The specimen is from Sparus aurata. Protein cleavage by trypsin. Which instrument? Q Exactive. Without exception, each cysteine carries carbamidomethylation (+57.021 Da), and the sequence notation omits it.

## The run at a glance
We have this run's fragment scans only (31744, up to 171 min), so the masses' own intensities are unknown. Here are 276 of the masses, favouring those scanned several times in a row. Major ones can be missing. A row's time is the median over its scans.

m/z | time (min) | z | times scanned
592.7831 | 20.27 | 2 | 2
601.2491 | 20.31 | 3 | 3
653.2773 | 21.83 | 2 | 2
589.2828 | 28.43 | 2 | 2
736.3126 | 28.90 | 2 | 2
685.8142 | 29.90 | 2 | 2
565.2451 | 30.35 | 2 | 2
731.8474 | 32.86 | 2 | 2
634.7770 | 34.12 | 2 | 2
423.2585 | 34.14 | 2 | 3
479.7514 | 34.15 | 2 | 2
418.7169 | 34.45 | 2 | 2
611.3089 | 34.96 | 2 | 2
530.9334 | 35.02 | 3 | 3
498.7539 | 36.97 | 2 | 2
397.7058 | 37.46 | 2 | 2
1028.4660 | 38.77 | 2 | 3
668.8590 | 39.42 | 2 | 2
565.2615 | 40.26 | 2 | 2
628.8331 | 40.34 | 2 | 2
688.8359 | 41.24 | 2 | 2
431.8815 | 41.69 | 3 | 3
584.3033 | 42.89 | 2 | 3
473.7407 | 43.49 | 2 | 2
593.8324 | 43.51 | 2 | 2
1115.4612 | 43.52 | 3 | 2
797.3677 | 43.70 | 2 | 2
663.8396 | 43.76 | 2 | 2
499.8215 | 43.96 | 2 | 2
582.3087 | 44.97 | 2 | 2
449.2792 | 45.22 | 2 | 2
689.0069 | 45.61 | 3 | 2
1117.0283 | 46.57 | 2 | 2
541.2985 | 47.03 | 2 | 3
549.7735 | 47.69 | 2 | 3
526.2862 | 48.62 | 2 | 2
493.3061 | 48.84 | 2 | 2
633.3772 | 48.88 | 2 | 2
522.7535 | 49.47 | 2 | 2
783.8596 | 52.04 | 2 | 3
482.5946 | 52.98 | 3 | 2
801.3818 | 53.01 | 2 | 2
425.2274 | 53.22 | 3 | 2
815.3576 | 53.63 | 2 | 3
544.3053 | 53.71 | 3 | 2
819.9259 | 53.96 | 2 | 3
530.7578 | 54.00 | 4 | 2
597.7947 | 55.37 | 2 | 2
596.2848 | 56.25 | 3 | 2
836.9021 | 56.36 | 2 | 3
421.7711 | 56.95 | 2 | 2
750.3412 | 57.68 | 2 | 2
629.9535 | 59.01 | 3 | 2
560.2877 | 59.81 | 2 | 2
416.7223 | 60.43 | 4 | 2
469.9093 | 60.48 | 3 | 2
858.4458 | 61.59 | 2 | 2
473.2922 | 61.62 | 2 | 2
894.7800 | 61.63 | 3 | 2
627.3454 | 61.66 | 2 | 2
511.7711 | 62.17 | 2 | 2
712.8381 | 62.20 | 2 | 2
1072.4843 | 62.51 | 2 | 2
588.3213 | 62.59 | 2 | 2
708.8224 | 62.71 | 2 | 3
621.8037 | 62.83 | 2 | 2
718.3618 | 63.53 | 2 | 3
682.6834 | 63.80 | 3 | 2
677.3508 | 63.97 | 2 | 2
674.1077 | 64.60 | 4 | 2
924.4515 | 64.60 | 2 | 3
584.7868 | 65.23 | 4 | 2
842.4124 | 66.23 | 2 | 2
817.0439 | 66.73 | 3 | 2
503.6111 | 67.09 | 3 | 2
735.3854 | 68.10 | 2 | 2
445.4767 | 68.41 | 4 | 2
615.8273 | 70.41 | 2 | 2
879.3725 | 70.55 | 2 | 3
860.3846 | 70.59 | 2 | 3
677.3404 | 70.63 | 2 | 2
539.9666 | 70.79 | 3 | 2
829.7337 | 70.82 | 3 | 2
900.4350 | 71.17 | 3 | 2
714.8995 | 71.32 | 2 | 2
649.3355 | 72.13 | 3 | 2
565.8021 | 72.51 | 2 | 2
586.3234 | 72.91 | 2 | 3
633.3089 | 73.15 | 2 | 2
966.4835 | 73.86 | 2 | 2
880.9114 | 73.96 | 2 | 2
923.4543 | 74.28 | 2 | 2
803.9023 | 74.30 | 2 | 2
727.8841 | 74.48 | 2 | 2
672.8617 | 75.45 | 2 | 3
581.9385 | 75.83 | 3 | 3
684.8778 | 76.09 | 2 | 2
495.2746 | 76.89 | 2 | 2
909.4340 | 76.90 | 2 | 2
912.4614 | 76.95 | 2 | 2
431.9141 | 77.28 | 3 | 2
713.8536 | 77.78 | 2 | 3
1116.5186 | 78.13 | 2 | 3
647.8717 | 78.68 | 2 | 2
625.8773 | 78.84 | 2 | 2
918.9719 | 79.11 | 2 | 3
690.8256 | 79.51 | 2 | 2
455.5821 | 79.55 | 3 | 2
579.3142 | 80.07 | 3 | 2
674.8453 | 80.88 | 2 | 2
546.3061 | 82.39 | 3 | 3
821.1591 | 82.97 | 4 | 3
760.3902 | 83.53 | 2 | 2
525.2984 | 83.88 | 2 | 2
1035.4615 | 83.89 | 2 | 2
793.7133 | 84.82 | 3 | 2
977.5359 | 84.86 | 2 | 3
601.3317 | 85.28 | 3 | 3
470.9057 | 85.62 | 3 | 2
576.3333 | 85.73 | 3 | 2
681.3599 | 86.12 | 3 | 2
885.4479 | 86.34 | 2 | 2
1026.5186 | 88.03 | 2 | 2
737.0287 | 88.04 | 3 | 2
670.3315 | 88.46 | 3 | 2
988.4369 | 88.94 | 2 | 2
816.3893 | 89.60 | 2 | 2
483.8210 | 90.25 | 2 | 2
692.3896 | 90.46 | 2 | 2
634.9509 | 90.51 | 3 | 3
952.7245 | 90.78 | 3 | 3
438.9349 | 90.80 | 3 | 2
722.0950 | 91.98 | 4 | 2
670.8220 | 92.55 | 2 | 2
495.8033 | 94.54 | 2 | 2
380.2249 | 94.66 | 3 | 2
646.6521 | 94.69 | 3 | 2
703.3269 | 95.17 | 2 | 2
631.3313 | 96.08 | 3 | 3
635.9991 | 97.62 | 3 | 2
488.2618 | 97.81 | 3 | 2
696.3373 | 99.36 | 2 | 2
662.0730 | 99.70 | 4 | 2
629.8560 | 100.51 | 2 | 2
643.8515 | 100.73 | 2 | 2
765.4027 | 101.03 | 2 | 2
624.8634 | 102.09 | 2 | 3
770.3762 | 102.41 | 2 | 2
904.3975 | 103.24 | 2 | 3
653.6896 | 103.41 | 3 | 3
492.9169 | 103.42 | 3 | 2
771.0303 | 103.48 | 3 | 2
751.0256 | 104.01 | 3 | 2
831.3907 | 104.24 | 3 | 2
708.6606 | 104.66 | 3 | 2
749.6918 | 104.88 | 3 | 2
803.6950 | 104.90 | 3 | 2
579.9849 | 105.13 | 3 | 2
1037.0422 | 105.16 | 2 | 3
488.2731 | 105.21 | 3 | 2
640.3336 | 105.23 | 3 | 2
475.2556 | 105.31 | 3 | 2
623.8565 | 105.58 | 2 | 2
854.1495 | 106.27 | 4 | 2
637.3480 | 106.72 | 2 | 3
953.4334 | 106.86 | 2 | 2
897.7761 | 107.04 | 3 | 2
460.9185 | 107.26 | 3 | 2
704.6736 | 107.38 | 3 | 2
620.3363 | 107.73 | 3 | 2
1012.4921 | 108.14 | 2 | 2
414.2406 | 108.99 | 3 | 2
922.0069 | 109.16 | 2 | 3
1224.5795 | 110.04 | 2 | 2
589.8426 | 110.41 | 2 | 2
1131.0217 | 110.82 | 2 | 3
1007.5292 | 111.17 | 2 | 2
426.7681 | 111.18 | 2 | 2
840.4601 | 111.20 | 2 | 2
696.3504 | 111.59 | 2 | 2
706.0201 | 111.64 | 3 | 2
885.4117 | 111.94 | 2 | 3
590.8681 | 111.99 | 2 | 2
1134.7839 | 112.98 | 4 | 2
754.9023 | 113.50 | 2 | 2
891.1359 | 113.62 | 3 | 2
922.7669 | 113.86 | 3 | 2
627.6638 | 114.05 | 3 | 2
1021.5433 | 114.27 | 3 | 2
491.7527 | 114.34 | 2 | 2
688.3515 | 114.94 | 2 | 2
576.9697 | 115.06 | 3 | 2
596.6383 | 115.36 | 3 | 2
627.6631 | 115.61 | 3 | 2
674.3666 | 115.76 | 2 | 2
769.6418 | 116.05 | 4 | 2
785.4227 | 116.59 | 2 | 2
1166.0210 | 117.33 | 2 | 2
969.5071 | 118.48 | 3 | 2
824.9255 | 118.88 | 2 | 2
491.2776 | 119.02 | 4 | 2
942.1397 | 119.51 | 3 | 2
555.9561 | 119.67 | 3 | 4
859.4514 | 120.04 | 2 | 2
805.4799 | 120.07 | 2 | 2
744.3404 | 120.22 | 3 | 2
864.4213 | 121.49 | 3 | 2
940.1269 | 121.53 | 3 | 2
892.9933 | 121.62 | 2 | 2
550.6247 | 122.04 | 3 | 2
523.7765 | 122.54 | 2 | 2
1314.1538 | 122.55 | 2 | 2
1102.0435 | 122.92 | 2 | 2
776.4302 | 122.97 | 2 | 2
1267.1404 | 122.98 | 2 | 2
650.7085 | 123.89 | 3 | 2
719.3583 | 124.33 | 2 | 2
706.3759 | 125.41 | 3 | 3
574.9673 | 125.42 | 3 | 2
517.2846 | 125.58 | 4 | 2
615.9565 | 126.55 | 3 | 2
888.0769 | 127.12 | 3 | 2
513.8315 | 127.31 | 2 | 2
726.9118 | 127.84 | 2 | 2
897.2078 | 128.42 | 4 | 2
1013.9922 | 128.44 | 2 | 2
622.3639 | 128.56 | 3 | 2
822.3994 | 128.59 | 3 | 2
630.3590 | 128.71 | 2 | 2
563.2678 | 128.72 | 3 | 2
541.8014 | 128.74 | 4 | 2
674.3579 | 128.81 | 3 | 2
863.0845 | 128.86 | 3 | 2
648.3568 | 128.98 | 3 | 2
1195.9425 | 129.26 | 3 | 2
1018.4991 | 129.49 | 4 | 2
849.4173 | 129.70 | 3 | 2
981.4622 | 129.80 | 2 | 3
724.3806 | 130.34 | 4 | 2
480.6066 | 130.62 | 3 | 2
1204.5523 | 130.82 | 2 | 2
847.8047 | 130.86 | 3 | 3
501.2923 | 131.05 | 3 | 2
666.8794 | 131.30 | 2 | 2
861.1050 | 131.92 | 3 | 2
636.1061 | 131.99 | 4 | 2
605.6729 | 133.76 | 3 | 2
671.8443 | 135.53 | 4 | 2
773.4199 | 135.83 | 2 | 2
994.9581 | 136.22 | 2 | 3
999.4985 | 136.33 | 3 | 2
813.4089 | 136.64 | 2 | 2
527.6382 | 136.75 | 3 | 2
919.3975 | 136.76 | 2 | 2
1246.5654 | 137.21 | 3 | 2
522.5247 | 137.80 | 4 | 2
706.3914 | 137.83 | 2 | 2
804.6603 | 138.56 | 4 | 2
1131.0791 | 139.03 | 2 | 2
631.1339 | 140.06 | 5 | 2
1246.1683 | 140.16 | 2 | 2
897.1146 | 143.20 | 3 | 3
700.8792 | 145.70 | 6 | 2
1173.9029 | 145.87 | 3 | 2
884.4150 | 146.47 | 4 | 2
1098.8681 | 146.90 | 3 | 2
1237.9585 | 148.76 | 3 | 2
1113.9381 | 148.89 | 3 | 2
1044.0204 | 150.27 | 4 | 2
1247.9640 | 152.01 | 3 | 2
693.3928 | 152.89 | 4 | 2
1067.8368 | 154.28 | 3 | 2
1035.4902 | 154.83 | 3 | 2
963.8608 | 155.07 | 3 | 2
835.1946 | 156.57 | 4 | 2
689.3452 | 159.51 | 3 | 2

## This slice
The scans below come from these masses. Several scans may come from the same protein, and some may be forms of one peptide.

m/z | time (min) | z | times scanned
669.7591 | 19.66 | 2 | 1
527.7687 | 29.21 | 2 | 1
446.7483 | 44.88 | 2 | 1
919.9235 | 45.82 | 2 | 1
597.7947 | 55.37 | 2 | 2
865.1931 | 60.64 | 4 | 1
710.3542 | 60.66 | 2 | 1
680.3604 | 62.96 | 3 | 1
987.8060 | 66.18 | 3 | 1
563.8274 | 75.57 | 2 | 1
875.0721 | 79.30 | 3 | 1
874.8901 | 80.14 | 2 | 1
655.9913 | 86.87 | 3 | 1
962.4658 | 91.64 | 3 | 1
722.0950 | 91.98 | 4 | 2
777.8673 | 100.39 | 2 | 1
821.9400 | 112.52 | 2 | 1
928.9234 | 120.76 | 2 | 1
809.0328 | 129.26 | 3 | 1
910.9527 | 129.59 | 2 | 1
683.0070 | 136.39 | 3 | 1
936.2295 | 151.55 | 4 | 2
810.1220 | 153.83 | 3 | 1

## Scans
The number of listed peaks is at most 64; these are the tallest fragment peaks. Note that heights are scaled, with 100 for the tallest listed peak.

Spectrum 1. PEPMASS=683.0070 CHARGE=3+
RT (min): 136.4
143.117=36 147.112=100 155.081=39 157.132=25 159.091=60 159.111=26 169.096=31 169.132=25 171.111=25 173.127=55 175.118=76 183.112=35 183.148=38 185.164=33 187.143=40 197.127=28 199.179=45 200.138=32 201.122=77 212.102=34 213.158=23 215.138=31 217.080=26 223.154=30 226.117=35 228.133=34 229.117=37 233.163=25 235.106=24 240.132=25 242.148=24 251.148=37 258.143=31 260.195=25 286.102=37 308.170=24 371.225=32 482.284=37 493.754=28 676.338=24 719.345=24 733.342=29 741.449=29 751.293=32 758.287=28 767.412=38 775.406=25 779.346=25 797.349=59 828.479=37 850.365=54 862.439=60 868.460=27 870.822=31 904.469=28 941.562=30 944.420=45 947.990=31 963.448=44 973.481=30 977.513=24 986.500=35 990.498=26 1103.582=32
Proposed sequence: HITDGSWFIQSVCQQLK [almost certain]
Source protein: Caspase-8-like (LOC115573422, A0A671TW45)
Identified fragments:
  147.112 y1
  159.091 immonium W
  223.154 a2
  251.148 b2
  260.195 y2
  371.225 y3-NH3
  676.338 y5
  775.406 y6
  779.346 b7-H2O
  797.349 b7
  862.439 y7
  944.420 b8
  990.498 y8
  1103.582 y9

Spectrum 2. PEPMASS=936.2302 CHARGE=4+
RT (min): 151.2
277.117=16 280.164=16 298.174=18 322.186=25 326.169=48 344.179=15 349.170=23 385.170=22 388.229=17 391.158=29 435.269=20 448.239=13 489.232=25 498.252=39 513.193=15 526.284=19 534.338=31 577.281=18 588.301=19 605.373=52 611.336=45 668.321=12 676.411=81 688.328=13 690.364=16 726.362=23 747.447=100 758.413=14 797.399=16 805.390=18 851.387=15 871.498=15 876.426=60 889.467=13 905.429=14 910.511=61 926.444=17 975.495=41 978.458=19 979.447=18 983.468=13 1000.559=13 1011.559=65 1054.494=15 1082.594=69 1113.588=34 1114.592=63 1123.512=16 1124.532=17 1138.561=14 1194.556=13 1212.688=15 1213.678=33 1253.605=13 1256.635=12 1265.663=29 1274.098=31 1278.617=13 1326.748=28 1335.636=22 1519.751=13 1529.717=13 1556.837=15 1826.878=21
Proposed sequence: PSAELIDAEGASAPLMELLHSNNEGIATYAAAVLFR [highly likely]
Identified fragments:
  322.186 y2
  385.170 b4
  435.269 y3
  498.252 b5
  534.338 y4
  605.373 y5
  611.336 b6
  676.411 y6
  726.362 b7
  747.447 y7
  797.399 b8
  910.511 y8
  926.444 b9
  983.468 b10
  1011.559 y9
  1054.494 b11
  1082.594 y10
  1123.512 b12-H2O
  1194.556 b13-H2O
  1256.635 y23-H2O 2+
  1265.663 y23 2+
  1274.098 b25 2+

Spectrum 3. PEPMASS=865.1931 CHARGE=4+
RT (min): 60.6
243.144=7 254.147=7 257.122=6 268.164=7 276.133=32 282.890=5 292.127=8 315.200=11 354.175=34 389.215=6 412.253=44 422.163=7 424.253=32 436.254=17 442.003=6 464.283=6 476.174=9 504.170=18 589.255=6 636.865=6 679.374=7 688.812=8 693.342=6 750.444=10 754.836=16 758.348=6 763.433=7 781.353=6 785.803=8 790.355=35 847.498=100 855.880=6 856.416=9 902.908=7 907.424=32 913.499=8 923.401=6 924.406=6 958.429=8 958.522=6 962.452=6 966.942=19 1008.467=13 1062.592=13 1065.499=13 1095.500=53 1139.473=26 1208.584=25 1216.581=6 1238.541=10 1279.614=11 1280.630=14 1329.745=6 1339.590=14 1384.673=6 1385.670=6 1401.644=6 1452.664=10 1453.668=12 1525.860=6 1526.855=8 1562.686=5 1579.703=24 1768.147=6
Proposed sequence: GTGSPAHHSSTTTTANAPQQPVGPISQPPIQPPAK [highly likely]
Source protein: Ankyrin repeat and KH domain containing 1 (ANKHD1, A0A671UQ83)
Identified fragments:
  254.147 PVG internal
  257.122 QQ internal
  268.164 GPI internal
  315.200 y3
  354.175 PQQ internal
  412.253 y4
  424.253 y8 2+
  436.254 QPPI internal
  464.283 PVGPI internal
  636.865 y12 2+
  688.812 b15-H2O 2+
  750.444 y7
  754.836 b16 2+
  763.433 y15 2+
  781.353 b17-H2O 2+
  790.355 b17 2+
  847.498 y8
  902.908 b19 2+
  958.429 b20-NH3 2+
  958.522 y9-NH3
  966.942 b20 2+
  1062.592 y10
  1329.745 y13
  1525.860 y15
  1526.855 y15 iso1
  1562.686 b17-NH3
  1579.703 b17

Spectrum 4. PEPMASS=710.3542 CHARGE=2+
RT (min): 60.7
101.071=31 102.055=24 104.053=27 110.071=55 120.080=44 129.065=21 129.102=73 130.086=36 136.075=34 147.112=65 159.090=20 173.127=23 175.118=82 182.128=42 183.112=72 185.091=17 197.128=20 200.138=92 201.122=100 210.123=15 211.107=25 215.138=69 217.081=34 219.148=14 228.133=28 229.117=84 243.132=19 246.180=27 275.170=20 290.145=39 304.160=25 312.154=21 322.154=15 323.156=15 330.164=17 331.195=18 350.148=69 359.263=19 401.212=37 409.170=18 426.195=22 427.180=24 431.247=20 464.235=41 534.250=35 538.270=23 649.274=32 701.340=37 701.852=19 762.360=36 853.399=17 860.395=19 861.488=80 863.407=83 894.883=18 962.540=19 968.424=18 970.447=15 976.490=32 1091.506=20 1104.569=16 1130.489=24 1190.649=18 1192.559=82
Proposed sequence: QVTDLTIDTEER [almost certain]
Source protein: Eukaryotic translation initiation factor 4 gamma 3 (EIF4G3, A0A671YG19)
Identified fragments:
  101.071 a1
  102.055 immonium E
  175.118 y1
  200.138 a2
  210.123 b2-H2O
  211.107 b2-NH3
  228.133 b2
  304.160 y2
  312.154 b3-NH3
  330.164 TDL internal
  426.195 b4-H2O
  427.180 b4-NH3
  534.250 y4
  649.274 y5
  701.340 prec-H2O 2+
  762.360 y6
  863.407 y7
  976.490 y8
  1091.506 y9
  1192.559 y10

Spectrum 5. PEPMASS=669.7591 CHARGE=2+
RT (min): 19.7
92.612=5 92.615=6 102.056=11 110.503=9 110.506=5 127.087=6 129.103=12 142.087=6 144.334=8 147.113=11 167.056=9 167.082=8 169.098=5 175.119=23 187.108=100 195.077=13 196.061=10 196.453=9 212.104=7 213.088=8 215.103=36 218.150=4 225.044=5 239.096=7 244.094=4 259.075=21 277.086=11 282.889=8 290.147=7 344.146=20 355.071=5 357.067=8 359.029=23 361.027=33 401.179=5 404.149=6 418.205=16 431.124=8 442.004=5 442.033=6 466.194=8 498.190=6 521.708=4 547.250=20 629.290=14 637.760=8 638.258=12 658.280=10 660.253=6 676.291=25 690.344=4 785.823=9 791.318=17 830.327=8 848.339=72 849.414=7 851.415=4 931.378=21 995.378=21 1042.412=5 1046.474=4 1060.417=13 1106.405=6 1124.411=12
Proposed sequence: DVEM[+15.9949]GDEEQDR [almost certain]
Source protein: protein O-GlcNAcase (ogal, A0A671TJV9)
Identified fragments:
  102.056 immonium E
  175.119 y1
  187.108 a2
  215.103 b2
  244.094 QD internal
  259.075 EM[+15.9949]-H2O internal
  277.086 EM[+15.9949] internal
  290.147 y2
  344.146 b3
  401.179 y3-NH3
  418.205 y3
  466.194 y8-CH4SO 2+
  498.190 y8 2+
  547.250 y4
  637.760 prec-CH4SO 2+
  638.258 prec-CH4SO 2+ iso1
  658.280 y5-H2O
  676.291 y5
  791.318 y6
  830.327 y7-H2O
  848.339 y7
  931.378 y8-CH4SO
  995.378 y8
  1060.417 y9-CH4SO
  1106.405 y9-H2O
  1124.411 y9

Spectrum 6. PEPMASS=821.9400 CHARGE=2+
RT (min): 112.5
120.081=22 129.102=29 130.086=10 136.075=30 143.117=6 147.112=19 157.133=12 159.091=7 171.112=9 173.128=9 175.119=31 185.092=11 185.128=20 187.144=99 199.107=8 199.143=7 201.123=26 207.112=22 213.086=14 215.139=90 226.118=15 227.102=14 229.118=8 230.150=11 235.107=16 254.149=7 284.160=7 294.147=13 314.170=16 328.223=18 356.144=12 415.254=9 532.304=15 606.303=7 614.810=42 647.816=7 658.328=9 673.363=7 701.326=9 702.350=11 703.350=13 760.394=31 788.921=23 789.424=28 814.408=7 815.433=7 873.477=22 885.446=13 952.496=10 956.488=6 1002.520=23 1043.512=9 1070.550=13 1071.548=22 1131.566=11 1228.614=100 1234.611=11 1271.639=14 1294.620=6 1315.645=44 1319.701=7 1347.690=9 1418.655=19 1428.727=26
Proposed sequence: TILSPEELSQQLER [almost certain]
Source protein: Eukaryotic translation initiation factor 4 gamma 3 (EIF4G3, A0A671YG19)
Identified fragments:
  173.128 LS-CO internal
  175.119 y1
  185.092 SP internal
  187.144 a2
  199.107 PE-CO internal
  201.123 LS internal
  215.139 b2
  227.102 PE internal
  328.223 b3
  356.144 PEE internal
  415.254 b4
  606.303 y10-NH3 2+
  614.810 y10 2+
  658.328 y11 2+
  673.363 y5
  760.394 y6
  873.477 y7
  952.496 b9-H2O
  1002.520 y8
  1131.566 y9
  1228.614 y10
  1315.645 y11
  1428.727 y12
Apparently also in the isolation window: QSQSSQQSSVPDYSAALAEYYR, 3+, precursor 822.38. Ions: y5 701.326, y6 814.408, y7 885.446, y8 956.488, y9 1043.512, y12 1418.655

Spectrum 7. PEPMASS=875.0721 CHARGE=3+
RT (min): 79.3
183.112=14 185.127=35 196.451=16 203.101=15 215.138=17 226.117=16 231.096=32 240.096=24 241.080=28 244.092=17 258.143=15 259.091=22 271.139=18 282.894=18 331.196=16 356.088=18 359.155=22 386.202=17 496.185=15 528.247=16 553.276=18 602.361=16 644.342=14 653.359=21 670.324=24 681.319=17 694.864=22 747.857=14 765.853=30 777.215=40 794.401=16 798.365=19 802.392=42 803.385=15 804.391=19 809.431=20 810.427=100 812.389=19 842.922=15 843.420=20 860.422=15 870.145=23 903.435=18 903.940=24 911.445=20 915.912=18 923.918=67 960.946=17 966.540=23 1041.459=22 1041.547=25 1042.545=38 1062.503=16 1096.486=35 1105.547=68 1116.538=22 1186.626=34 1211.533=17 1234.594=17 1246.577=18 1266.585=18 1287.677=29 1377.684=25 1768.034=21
Proposed sequence: ALTEQCDSDSQTTGYNHINSLIR [highly likely]
Source protein: Integrator complex subunit 8 (INTS8, A0A671YS13)
Identified fragments:
  185.127 b2
  602.361 y5
  644.342 y11 2+
  694.864 y12 2+
  903.435 y16 2+
  903.940 y16 2+ iso1
  960.946 y17 2+
  966.540 y8
  1096.486 y19-NH3 2+
  1186.626 y10
  1211.533 y21-NH3 2+
  1287.677 y11

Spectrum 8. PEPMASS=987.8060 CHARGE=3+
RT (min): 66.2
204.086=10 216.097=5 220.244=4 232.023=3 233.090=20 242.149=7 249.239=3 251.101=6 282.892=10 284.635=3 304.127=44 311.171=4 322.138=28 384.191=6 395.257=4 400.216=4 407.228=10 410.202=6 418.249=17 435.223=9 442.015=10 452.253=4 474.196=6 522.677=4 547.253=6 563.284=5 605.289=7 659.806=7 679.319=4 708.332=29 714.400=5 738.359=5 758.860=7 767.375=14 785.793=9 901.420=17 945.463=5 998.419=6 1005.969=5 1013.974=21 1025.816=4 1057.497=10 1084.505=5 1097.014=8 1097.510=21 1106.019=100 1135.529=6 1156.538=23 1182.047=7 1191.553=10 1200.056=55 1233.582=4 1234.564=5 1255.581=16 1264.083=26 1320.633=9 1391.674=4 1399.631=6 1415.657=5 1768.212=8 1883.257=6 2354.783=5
Proposed sequence: YSALQSTPSPQPSTTPPQNPDSFDSRR [almost certain]
Source protein: Eukaryotic translation initiation factor 4 gamma 3 (EIF4G3, A0A671YG19)
Identified fragments:
  216.097 QS internal
  233.090 b2-H2O
  242.149 LQ internal
  251.101 b2
  304.127 b3-H2O
  322.138 b3
  384.191 y6 2+
  400.216 SALQ internal
  407.228 a4
  410.202 PSPQ internal
  418.249 y3
  435.223 b4
  547.253 y9 2+
  563.284 b5
  659.806 y11 2+
  708.332 y12 2+
  758.860 y13 2+
  767.375 y6
  901.420 y16 2+
  1013.974 y18 2+
  1057.497 y19 2+
  1097.014 y20-H2O 2+
  1097.510 y20-NH3 2+
  1106.019 y20 2+
  1156.538 y21 2+
  1191.553 y22-NH3 2+
  1200.056 y22 2+
  1255.581 y23-NH3 2+
  1264.083 y23 2+
  1320.633 y24 2+
  1415.657 y12

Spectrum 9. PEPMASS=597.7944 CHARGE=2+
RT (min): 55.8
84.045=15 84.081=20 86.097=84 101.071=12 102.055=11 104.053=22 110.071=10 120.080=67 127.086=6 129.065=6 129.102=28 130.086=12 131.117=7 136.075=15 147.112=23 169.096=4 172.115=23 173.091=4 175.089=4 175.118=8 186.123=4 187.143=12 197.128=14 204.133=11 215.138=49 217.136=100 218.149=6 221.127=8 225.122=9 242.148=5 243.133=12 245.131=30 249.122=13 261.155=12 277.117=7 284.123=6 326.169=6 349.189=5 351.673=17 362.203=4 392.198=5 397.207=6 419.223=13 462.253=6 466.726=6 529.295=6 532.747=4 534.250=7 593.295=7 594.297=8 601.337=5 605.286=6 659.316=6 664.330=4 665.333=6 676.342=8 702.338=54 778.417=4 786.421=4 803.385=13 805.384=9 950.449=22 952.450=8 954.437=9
Proposed sequence: MIFTPADGSAGK [almost certain]
Source protein: Isocitrate dehydrogenase [NADP] (IDH2, A0A671XGY4)
Identified fragments:
  84.081 immonium K-NH3
  86.097 immonium L/I
  101.071 AG-CO internal
  104.053 immonium M
  120.080 immonium F
  129.065 AG internal
  129.102 y1-H2O
  130.086 y1-NH3
  147.112 y1
  169.096 PA internal
  186.123 y2-H2O
  204.133 y2
  217.136 a2
  221.127 FT-CO internal
  245.131 b2
  249.122 FT internal
  284.123 PAD internal
  351.673 y8 2+
  362.203 y4
  392.198 b3
  419.223 y5
  466.726 y10-H2O 2+
  534.250 y6
  605.286 y7
  702.338 y8
  803.385 y9
  950.449 y10

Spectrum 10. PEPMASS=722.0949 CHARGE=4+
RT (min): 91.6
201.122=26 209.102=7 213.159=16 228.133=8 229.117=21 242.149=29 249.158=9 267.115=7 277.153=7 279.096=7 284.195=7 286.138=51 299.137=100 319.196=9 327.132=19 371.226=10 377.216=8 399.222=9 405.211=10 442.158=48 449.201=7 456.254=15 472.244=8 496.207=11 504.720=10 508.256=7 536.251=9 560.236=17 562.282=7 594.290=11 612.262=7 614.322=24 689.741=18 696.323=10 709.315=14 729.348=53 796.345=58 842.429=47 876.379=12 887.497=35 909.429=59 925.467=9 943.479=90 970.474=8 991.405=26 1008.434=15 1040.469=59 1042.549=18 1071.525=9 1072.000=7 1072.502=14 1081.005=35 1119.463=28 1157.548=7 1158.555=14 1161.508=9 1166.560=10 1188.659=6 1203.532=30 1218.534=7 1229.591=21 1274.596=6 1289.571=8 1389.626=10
Proposed sequence: YYDLGLPYRDQTDDQVTIDSAHATK [highly likely]
Source protein: Isocitrate dehydrogenase [NADP] (IDH2, A0A671XGY4)
Identified fragments:
  201.122 VT internal
  209.102 AH internal
  228.133 QV internal
  229.117 DL internal
  279.096 YD internal
  284.195 LGL internal
  286.138 DLG internal
  299.137 a2
  319.196 y3
  327.132 b2
  399.222 DLGL internal
  442.158 b3
  449.201 YDLG internal
  456.254 y4
  472.244 y9 2+
  562.282 b9-H2O 2+
  612.262 b5
  614.322 y6
  729.348 y7
  842.429 y8
  925.467 y9-H2O
  943.479 y9
  1042.549 y10
  1072.000 y19-H2O 2+
  1072.502 y19-H2O 2+ iso1
  1081.005 y19 2+
  1157.548 y21-NH3 2+

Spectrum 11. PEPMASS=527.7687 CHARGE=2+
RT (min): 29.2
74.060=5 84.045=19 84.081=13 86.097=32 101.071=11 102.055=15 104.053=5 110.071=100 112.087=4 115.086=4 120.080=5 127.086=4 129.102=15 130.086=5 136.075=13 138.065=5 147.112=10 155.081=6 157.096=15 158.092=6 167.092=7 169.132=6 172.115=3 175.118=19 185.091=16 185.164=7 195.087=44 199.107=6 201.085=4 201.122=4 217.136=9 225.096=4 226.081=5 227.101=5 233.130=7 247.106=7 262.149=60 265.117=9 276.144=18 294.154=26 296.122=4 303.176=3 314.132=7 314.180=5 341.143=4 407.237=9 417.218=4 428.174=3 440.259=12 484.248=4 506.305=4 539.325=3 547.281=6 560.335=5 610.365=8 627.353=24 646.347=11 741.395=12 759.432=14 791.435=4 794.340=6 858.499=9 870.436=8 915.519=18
Proposed sequence: SPENPLNQR [almost certain]
Source protein: Coiled-coil domain containing 124 (CCDC124, A0A671UEC0)
Identified fragments:
  84.045 immonium E-H2O
  86.097 immonium L/I
  101.071 immonium Q
  102.055 immonium E
  112.087 immonium R-NH3
  157.096 a2
  158.092 y1-NH3
  175.118 y1
  185.091 b2
  296.122 b3-H2O
  303.176 y2
  314.132 b3
  314.180 y5 2+
  341.143 PEN internal
  417.218 y3
  428.174 b4
  484.248 y8 2+
  627.353 y5
  741.395 y6
  870.436 y7
Apparently also in the isolation window: HGVIVAVDSR, 2+, precursor 526.80. Ions: b2 195.087, y2 262.149, b3 294.154, b4 407.237, b5 506.305, y5 547.281, y6 646.347, y7 759.432, b8 791.435, y8 858.499, y9 915.519

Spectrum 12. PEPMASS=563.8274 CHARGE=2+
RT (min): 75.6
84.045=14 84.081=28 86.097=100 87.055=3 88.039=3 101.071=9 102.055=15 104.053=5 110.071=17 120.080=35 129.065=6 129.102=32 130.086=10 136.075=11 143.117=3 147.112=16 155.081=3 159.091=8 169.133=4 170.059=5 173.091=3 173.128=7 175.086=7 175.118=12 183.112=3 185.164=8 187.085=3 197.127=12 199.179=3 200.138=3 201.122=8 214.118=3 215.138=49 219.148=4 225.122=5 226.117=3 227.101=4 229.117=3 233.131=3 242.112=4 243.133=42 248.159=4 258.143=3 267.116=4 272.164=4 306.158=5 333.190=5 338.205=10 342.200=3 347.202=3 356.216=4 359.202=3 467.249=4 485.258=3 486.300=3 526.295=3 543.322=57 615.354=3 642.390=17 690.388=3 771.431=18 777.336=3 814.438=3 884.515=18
Proposed sequence: EILEVPVTAR [almost certain]
Source protein: TBC1 domain family member 10A (TBC1D10A, A0A671UP66)
Identified fragments:
  84.045 immonium E-H2O
  86.097 immonium L/I
  102.055 a1
  155.081 TA-H2O internal
  169.133 VP-CO internal
  173.091 TA internal
  173.128 VT-CO internal
  175.118 y1
  183.112 VT-H2O internal
  197.127 VP internal
  201.122 VT internal
  215.138 a2
  225.122 b2-H2O
  229.117 EV internal
  243.133 b2
  272.164 y5 2+
  338.205 b3-H2O
  342.200 LEV internal
  347.202 y3
  356.216 b3
  467.249 b4-H2O
  485.258 b4
  526.295 y5-NH3
  543.322 y5
  642.390 y6
  771.431 y7
  884.515 y8

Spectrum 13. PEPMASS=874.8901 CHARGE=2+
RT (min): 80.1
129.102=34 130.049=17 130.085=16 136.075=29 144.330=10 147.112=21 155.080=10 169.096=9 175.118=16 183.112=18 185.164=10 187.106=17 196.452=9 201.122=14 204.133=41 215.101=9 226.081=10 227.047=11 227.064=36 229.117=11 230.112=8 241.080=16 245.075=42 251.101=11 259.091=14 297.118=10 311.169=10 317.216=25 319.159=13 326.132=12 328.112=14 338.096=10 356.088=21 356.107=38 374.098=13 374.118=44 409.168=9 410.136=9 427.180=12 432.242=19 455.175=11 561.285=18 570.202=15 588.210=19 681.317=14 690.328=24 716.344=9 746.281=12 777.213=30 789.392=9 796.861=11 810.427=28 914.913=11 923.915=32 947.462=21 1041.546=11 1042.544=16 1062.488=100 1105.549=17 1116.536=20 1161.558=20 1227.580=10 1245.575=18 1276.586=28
Proposed sequence: not identified

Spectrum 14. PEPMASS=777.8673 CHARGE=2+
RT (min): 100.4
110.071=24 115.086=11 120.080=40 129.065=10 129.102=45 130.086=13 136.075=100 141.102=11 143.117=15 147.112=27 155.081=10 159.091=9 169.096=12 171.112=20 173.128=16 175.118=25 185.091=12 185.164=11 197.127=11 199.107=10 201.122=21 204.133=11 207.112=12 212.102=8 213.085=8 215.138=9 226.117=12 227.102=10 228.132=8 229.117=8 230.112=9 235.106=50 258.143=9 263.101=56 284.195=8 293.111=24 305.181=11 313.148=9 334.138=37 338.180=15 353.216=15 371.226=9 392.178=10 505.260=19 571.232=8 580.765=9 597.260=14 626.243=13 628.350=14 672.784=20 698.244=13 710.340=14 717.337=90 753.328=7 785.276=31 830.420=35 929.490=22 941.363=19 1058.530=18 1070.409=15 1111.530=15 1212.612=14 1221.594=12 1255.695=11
Proposed sequence: DFAYEVLPDTQEK [almost certain]
Source protein: N-terminal kinase-like protein (SCYL1, A0A671WZ42)
Identified fragments:
  120.080 immonium F
  129.102 y1-H2O
  130.086 y1-NH3
  136.075 immonium Y
  147.112 y1
  185.091 PD-CO internal
  201.122 EV-CO internal
  212.102 TQ-H2O internal
  213.085 PD internal
  229.117 EV internal
  230.112 TQ internal
  235.106 a2
  258.143 y2-H2O
  263.101 b2
  293.111 YE internal
  334.138 b3
  392.178 YEV internal
  505.260 y4
  571.232 PDTQE internal
  626.243 b5
  717.337 y6
  830.420 y7
  929.490 y8
  1058.530 y9
  1221.594 y10

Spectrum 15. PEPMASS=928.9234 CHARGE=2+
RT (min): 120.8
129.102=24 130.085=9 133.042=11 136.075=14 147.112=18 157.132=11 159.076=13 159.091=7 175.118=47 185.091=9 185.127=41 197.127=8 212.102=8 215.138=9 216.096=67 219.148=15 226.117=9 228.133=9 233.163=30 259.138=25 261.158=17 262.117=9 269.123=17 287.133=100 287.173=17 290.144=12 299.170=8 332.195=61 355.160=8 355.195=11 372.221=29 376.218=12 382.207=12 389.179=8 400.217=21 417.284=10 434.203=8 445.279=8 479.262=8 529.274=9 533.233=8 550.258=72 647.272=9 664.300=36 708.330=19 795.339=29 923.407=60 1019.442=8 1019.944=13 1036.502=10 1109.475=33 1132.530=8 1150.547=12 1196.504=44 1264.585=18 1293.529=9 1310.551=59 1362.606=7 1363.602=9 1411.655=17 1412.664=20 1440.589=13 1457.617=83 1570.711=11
Proposed sequence: TGGAIFNSWQMNPYDR [almost certain]
Source protein: ATP-dependent RNA helicase (DDX1, A0A671WIC3)
Identified fragments:
  136.075 immonium Y
  157.132 AI-CO internal
  159.076 b2
  159.091 immonium W
  175.118 y1
  185.127 AI internal
  212.102 NP internal
  216.096 b3
  233.163 IF-CO internal
  259.138 a4
  261.158 IF internal
  262.117 FN internal
  269.123 b4-H2O
  287.133 b4
  290.144 y2
  299.170 GGAI internal
  332.195 AIF internal
  372.221 a5
  382.207 b5-H2O
  400.217 b5
  529.274 b6-H2O
  533.233 y4-NH3
  550.258 y4
  647.272 y5-NH3
  664.300 y5
  795.339 y6
  923.407 y7
  1109.475 y8
  1196.504 y9
  1293.529 y10-NH3
  1310.551 y10
  1440.589 y11-NH3
  1457.617 y11
  1570.711 y12

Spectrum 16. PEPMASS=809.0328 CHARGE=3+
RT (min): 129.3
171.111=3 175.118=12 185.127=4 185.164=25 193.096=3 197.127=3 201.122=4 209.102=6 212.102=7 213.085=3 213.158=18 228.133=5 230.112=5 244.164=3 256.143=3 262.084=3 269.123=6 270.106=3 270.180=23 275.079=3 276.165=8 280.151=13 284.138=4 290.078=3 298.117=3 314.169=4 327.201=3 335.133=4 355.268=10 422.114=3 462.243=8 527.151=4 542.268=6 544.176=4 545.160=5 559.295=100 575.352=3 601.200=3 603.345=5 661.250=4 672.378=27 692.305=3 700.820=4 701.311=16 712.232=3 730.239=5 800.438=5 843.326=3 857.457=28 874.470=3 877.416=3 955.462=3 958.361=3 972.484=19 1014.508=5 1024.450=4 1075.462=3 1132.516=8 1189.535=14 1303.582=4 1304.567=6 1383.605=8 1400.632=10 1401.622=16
Proposed sequence: no reliable match

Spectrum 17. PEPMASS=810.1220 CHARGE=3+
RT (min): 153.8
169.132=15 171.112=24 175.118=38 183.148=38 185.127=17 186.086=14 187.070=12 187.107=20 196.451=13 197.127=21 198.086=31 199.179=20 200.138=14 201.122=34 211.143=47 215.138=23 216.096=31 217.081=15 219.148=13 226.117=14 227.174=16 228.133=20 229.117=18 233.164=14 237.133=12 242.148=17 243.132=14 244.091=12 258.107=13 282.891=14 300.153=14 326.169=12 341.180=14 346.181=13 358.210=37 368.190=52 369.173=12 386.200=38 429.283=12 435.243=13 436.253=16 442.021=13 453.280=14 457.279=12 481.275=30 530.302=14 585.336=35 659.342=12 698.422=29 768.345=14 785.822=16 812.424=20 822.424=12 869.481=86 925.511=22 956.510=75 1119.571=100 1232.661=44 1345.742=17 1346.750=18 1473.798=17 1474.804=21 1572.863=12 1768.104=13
Proposed sequence: GLNTIPLFVQLLYSPIENIQR [almost certain]
Source protein: Catenin (cadherin-associated protein), beta 1 (CTNNB1, A0A671X4Y6)
Identified fragments:
  171.112 b2
  175.118 y1
  358.210 PLF internal
  368.190 b4-H2O
  369.173 b4-NH3
  386.200 b4
  435.243 y7 2+
  457.279 PLFV internal
  481.275 b5-H2O
  530.302 y4
  585.336 PLFVQ internal
  659.342 y5
  698.422 PLFVQL internal
  869.481 y7
  956.510 y8
  1119.571 y9
  1232.661 y10
  1345.742 y11
  1346.750 y11 iso1
  1473.798 y12
  1474.804 y12 iso1
  1572.863 y13

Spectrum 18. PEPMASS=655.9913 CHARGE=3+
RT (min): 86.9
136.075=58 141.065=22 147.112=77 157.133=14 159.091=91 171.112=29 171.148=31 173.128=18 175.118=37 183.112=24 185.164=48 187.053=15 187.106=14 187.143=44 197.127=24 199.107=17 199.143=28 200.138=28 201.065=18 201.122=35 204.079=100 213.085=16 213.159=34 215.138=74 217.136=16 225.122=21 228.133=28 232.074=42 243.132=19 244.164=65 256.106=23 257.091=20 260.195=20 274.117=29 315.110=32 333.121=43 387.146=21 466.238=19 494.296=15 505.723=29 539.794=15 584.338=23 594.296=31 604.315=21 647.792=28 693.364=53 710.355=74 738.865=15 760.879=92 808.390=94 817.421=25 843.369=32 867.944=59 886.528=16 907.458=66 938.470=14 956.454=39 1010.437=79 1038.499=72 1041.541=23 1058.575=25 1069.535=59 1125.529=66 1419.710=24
Proposed sequence: CATITPDEARVEEFSLK [almost certain]
Source protein: Isocitrate dehydrogenase [NADP] (IDH2, A0A671XGY4)
Identified fragments:
  147.112 y1
  204.079 a2
  232.074 b2
  260.195 y2
  315.110 b3-H2O
  333.121 b3
  494.296 y4
  539.794 y9 2+
  604.315 y10 2+
  710.355 y12 2+
  760.879 y13 2+
  817.421 y14 2+
  867.944 y15 2+
  1419.710 y12
Apparently also in the isolation window: WSMVDVQYQR, 2+, precursor 656.31. Ions: y1 175.118, b2 274.117, y3 466.238, y4 594.296, y5 693.364, y6 808.390, y7 907.458, y8 1038.499, y9 1125.529

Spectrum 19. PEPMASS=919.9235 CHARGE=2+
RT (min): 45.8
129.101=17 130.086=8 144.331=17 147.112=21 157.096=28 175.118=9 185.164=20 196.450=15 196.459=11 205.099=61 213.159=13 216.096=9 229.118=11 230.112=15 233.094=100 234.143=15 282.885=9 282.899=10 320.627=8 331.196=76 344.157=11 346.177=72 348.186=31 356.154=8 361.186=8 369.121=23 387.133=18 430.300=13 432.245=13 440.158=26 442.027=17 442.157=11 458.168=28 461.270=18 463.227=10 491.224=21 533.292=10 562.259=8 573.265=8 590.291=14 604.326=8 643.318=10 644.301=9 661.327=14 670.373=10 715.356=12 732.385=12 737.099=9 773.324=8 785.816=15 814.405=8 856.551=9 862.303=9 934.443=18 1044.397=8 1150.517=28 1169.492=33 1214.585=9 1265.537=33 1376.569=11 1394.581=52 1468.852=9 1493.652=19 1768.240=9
Proposed sequence: TMLVEDSESDQATTPSK [almost certain]
Source protein: non-specific serine/threonine protein kinase (MAP4K4, A0A671WA15)
Identified fragments:
  129.101 y1-H2O
  130.086 y1-NH3
  147.112 y1
  185.164 LV-CO internal
  205.099 a2
  213.159 LV internal
  229.118 VE internal
  233.094 b2
  234.143 y2
  331.196 y3
  346.177 b3
  432.245 y4
  533.292 y5
  604.326 y6
  715.356 y7-NH3
  732.385 y7
  934.443 y9
  1150.517 y11
  1265.537 y12
  1376.569 y13-H2O
  1394.581 y13
  1493.652 y14

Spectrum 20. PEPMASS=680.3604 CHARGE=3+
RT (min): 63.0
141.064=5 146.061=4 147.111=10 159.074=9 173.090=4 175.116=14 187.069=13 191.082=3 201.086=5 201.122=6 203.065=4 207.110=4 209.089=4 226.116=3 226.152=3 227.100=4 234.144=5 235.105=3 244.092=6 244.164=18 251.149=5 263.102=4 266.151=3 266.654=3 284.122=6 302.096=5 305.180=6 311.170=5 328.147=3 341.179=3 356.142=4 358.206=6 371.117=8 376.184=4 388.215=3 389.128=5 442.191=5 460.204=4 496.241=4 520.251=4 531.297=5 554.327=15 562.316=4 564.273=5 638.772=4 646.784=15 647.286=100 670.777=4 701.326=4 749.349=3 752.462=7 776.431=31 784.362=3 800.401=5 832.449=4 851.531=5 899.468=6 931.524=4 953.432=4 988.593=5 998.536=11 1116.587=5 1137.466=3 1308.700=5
Proposed sequence: GEDSVPETVHHVVVPVNPK [highly likely]
Source protein: ATP-dependent RNA helicase (DDX1, A0A671WIC3)
Identified fragments:
  147.111 y1
  159.074 a2
  187.069 b2
  226.152 y2-H2O
  244.164 y2
  302.096 b3
  311.170 PVN internal
  328.147 PET internal
  341.179 y3-NH3
  358.206 y3
  371.117 b4-H2O
  389.128 b4
  554.327 y5
  564.273 PETVH internal
  752.462 y7
  776.431 y14 2+
  851.531 y8
  988.593 y9

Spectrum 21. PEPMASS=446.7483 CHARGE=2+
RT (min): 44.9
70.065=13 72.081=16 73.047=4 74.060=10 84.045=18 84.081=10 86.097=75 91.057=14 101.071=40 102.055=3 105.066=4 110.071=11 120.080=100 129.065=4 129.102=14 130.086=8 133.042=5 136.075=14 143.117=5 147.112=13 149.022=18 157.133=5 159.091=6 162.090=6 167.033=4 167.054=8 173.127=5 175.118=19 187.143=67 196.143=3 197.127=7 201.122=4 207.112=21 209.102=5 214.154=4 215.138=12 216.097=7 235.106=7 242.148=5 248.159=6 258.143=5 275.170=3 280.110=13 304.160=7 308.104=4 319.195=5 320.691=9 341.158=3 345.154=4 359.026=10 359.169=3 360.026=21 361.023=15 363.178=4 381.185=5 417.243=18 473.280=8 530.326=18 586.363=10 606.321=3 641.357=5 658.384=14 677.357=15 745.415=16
Proposed sequence: FSQILER [almost certain]
Source protein: Isocitrate dehydrogenase [NADP] (IDH2, A0A671XGY4)
Identified fragments:
  84.045 immonium E-H2O
  86.097 immonium L/I
  101.071 immonium Q
  102.055 immonium E
  120.080 immonium F
  175.118 y1
  207.112 a2
  235.106 b2
  304.160 y2
  320.691 y5-H2O 2+
  345.154 b3-H2O
  417.243 y3
  530.326 y4
  641.357 y5-NH3
  658.384 y5
  745.415 y6

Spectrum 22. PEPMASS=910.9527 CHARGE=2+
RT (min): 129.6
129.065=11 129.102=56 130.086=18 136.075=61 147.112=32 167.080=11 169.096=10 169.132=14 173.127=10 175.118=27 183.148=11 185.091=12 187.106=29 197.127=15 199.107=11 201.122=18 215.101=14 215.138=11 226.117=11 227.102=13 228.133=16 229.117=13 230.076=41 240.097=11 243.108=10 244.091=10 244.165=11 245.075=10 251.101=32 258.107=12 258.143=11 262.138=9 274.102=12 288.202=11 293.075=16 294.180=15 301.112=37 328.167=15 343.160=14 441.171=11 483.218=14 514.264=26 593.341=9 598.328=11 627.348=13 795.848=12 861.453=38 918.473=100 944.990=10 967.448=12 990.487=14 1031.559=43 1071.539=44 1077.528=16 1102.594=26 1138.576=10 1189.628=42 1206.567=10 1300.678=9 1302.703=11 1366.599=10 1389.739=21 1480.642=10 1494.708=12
Proposed sequence: DNAMSLSAIGPINNFTR [almost certain]
Source protein: Rho GTPase activating protein 1 (ARHGAP1, A0A671YF48)
Identified fragments:
  175.118 y1
  230.076 b2
  301.112 b3
  861.453 y7
  918.473 y8
  1031.559 y9
  1102.594 y10
  1189.628 y11
  1302.703 y12
  1389.739 y13

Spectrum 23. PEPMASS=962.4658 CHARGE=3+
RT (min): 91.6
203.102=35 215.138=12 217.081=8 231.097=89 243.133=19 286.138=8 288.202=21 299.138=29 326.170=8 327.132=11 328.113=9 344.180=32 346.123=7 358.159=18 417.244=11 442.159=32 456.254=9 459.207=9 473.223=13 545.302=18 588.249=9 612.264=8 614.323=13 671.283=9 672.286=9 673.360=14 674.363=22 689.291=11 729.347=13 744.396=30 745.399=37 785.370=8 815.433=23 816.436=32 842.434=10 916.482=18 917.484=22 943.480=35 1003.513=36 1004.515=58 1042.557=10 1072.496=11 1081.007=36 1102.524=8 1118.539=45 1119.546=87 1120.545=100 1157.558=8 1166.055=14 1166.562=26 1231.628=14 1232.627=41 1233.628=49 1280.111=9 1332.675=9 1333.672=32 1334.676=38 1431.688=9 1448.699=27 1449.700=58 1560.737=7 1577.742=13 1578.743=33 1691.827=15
The same neutral mass as scan 10, at another charge and at about the same time. Shared peaks include scan 10's b5, y4, y6, y7, y8, y9, y10 and y19 2+.
Proposed sequence: YYDLGLPYRDQTDDQVTIDSAHATK [highly likely]
Source protein: Isocitrate dehydrogenase [NADP] (IDH2, A0A671XGY4)
Identified fragments:
  299.138 a2
  327.132 b2
  442.159 b3
  456.254 y4
  612.264 b5
  614.323 y6
  729.347 y7
  842.434 y8
  943.480 y9
  1042.557 y10
  1072.496 y19-NH3 2+
  1081.007 y19 2+
  1166.055 y21 2+
  1166.562 y21 2+ iso1
  1280.111 y23 2+

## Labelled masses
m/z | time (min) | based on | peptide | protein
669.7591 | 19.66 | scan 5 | DVEM[+15.9949]GDEEQDR | ogal
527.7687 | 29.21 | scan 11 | SPENPLNQR | CCDC124
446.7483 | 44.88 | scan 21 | FSQILER | IDH2
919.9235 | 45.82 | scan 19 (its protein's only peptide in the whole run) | TMLVEDSESDQATTPSK | MAP4K4 (rests on one peptide)
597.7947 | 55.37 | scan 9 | MIFTPADGSAGK | IDH2
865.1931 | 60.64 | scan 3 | GTGSPAHHSSTTTTANAPQQPVGPISQPPIQPPAK | ANKHD1
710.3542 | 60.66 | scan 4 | QVTDLTIDTEER | EIF4G3
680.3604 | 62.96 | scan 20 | GEDSVPETVHHVVVPVNPK | DDX1
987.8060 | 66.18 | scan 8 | YSALQSTPSPQPSTTPPQNPDSFDSRR | EIF4G3
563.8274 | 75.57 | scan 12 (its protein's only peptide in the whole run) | EILEVPVTAR | TBC1D10A (rests on one peptide)
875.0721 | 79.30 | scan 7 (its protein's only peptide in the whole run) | ALTEQCDSDSQTTGYNHINSLIR | INTS8 (rests on one peptide)
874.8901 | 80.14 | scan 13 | no label | -
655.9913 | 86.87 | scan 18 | CATITPDEARVEEFSLK | IDH2
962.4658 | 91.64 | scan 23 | YYDLGLPYRDQTDDQVTIDSAHATK | IDH2
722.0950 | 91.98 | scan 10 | YYDLGLPYRDQTDDQVTIDSAHATK | IDH2
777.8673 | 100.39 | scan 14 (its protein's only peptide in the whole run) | DFAYEVLPDTQEK | SCYL1 (rests on one peptide)
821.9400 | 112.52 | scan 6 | TILSPEELSQQLER | EIF4G3
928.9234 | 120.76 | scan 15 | TGGAIFNSWQMNPYDR | DDX1
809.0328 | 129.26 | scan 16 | no label | -
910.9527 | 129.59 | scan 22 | DNAMSLSAIGPINNFTR | ARHGAP1
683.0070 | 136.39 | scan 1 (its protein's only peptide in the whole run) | HITDGSWFIQSVCQQLK | Caspase-8-like (A0A671TW45) (rests on one peptide)
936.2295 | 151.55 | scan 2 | PSAELIDAEGASAPLMELLHSNNEGIATYAAAVLFR | -
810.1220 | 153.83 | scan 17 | GLNTIPLFVQLLYSPIENIQR | CTNNB1

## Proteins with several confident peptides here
- Scans 4, 6 and 8: 3 peptides of Eukaryotic translation initiation factor 4 gamma 3 (EIF4G3, A0A671YG19). These scans cover residues 962-973, 1301-1327 and 1623-1636 of its 1789 residues.
- Scans 9, 10, 18, 21 and 23: 4 peptides of Isocitrate dehydrogenase [NADP] (IDH2, A0A671XGY4). These scans cover residues 81-105, 113-129, 194-205 and 394-400 of its 451 residues.
- Scans 15 and 20: 2 peptides of ATP-dependent RNA helicase (DDX1, A0A671WIC3). These scans cover residues 83-98 and 433-451 of its 740 residues.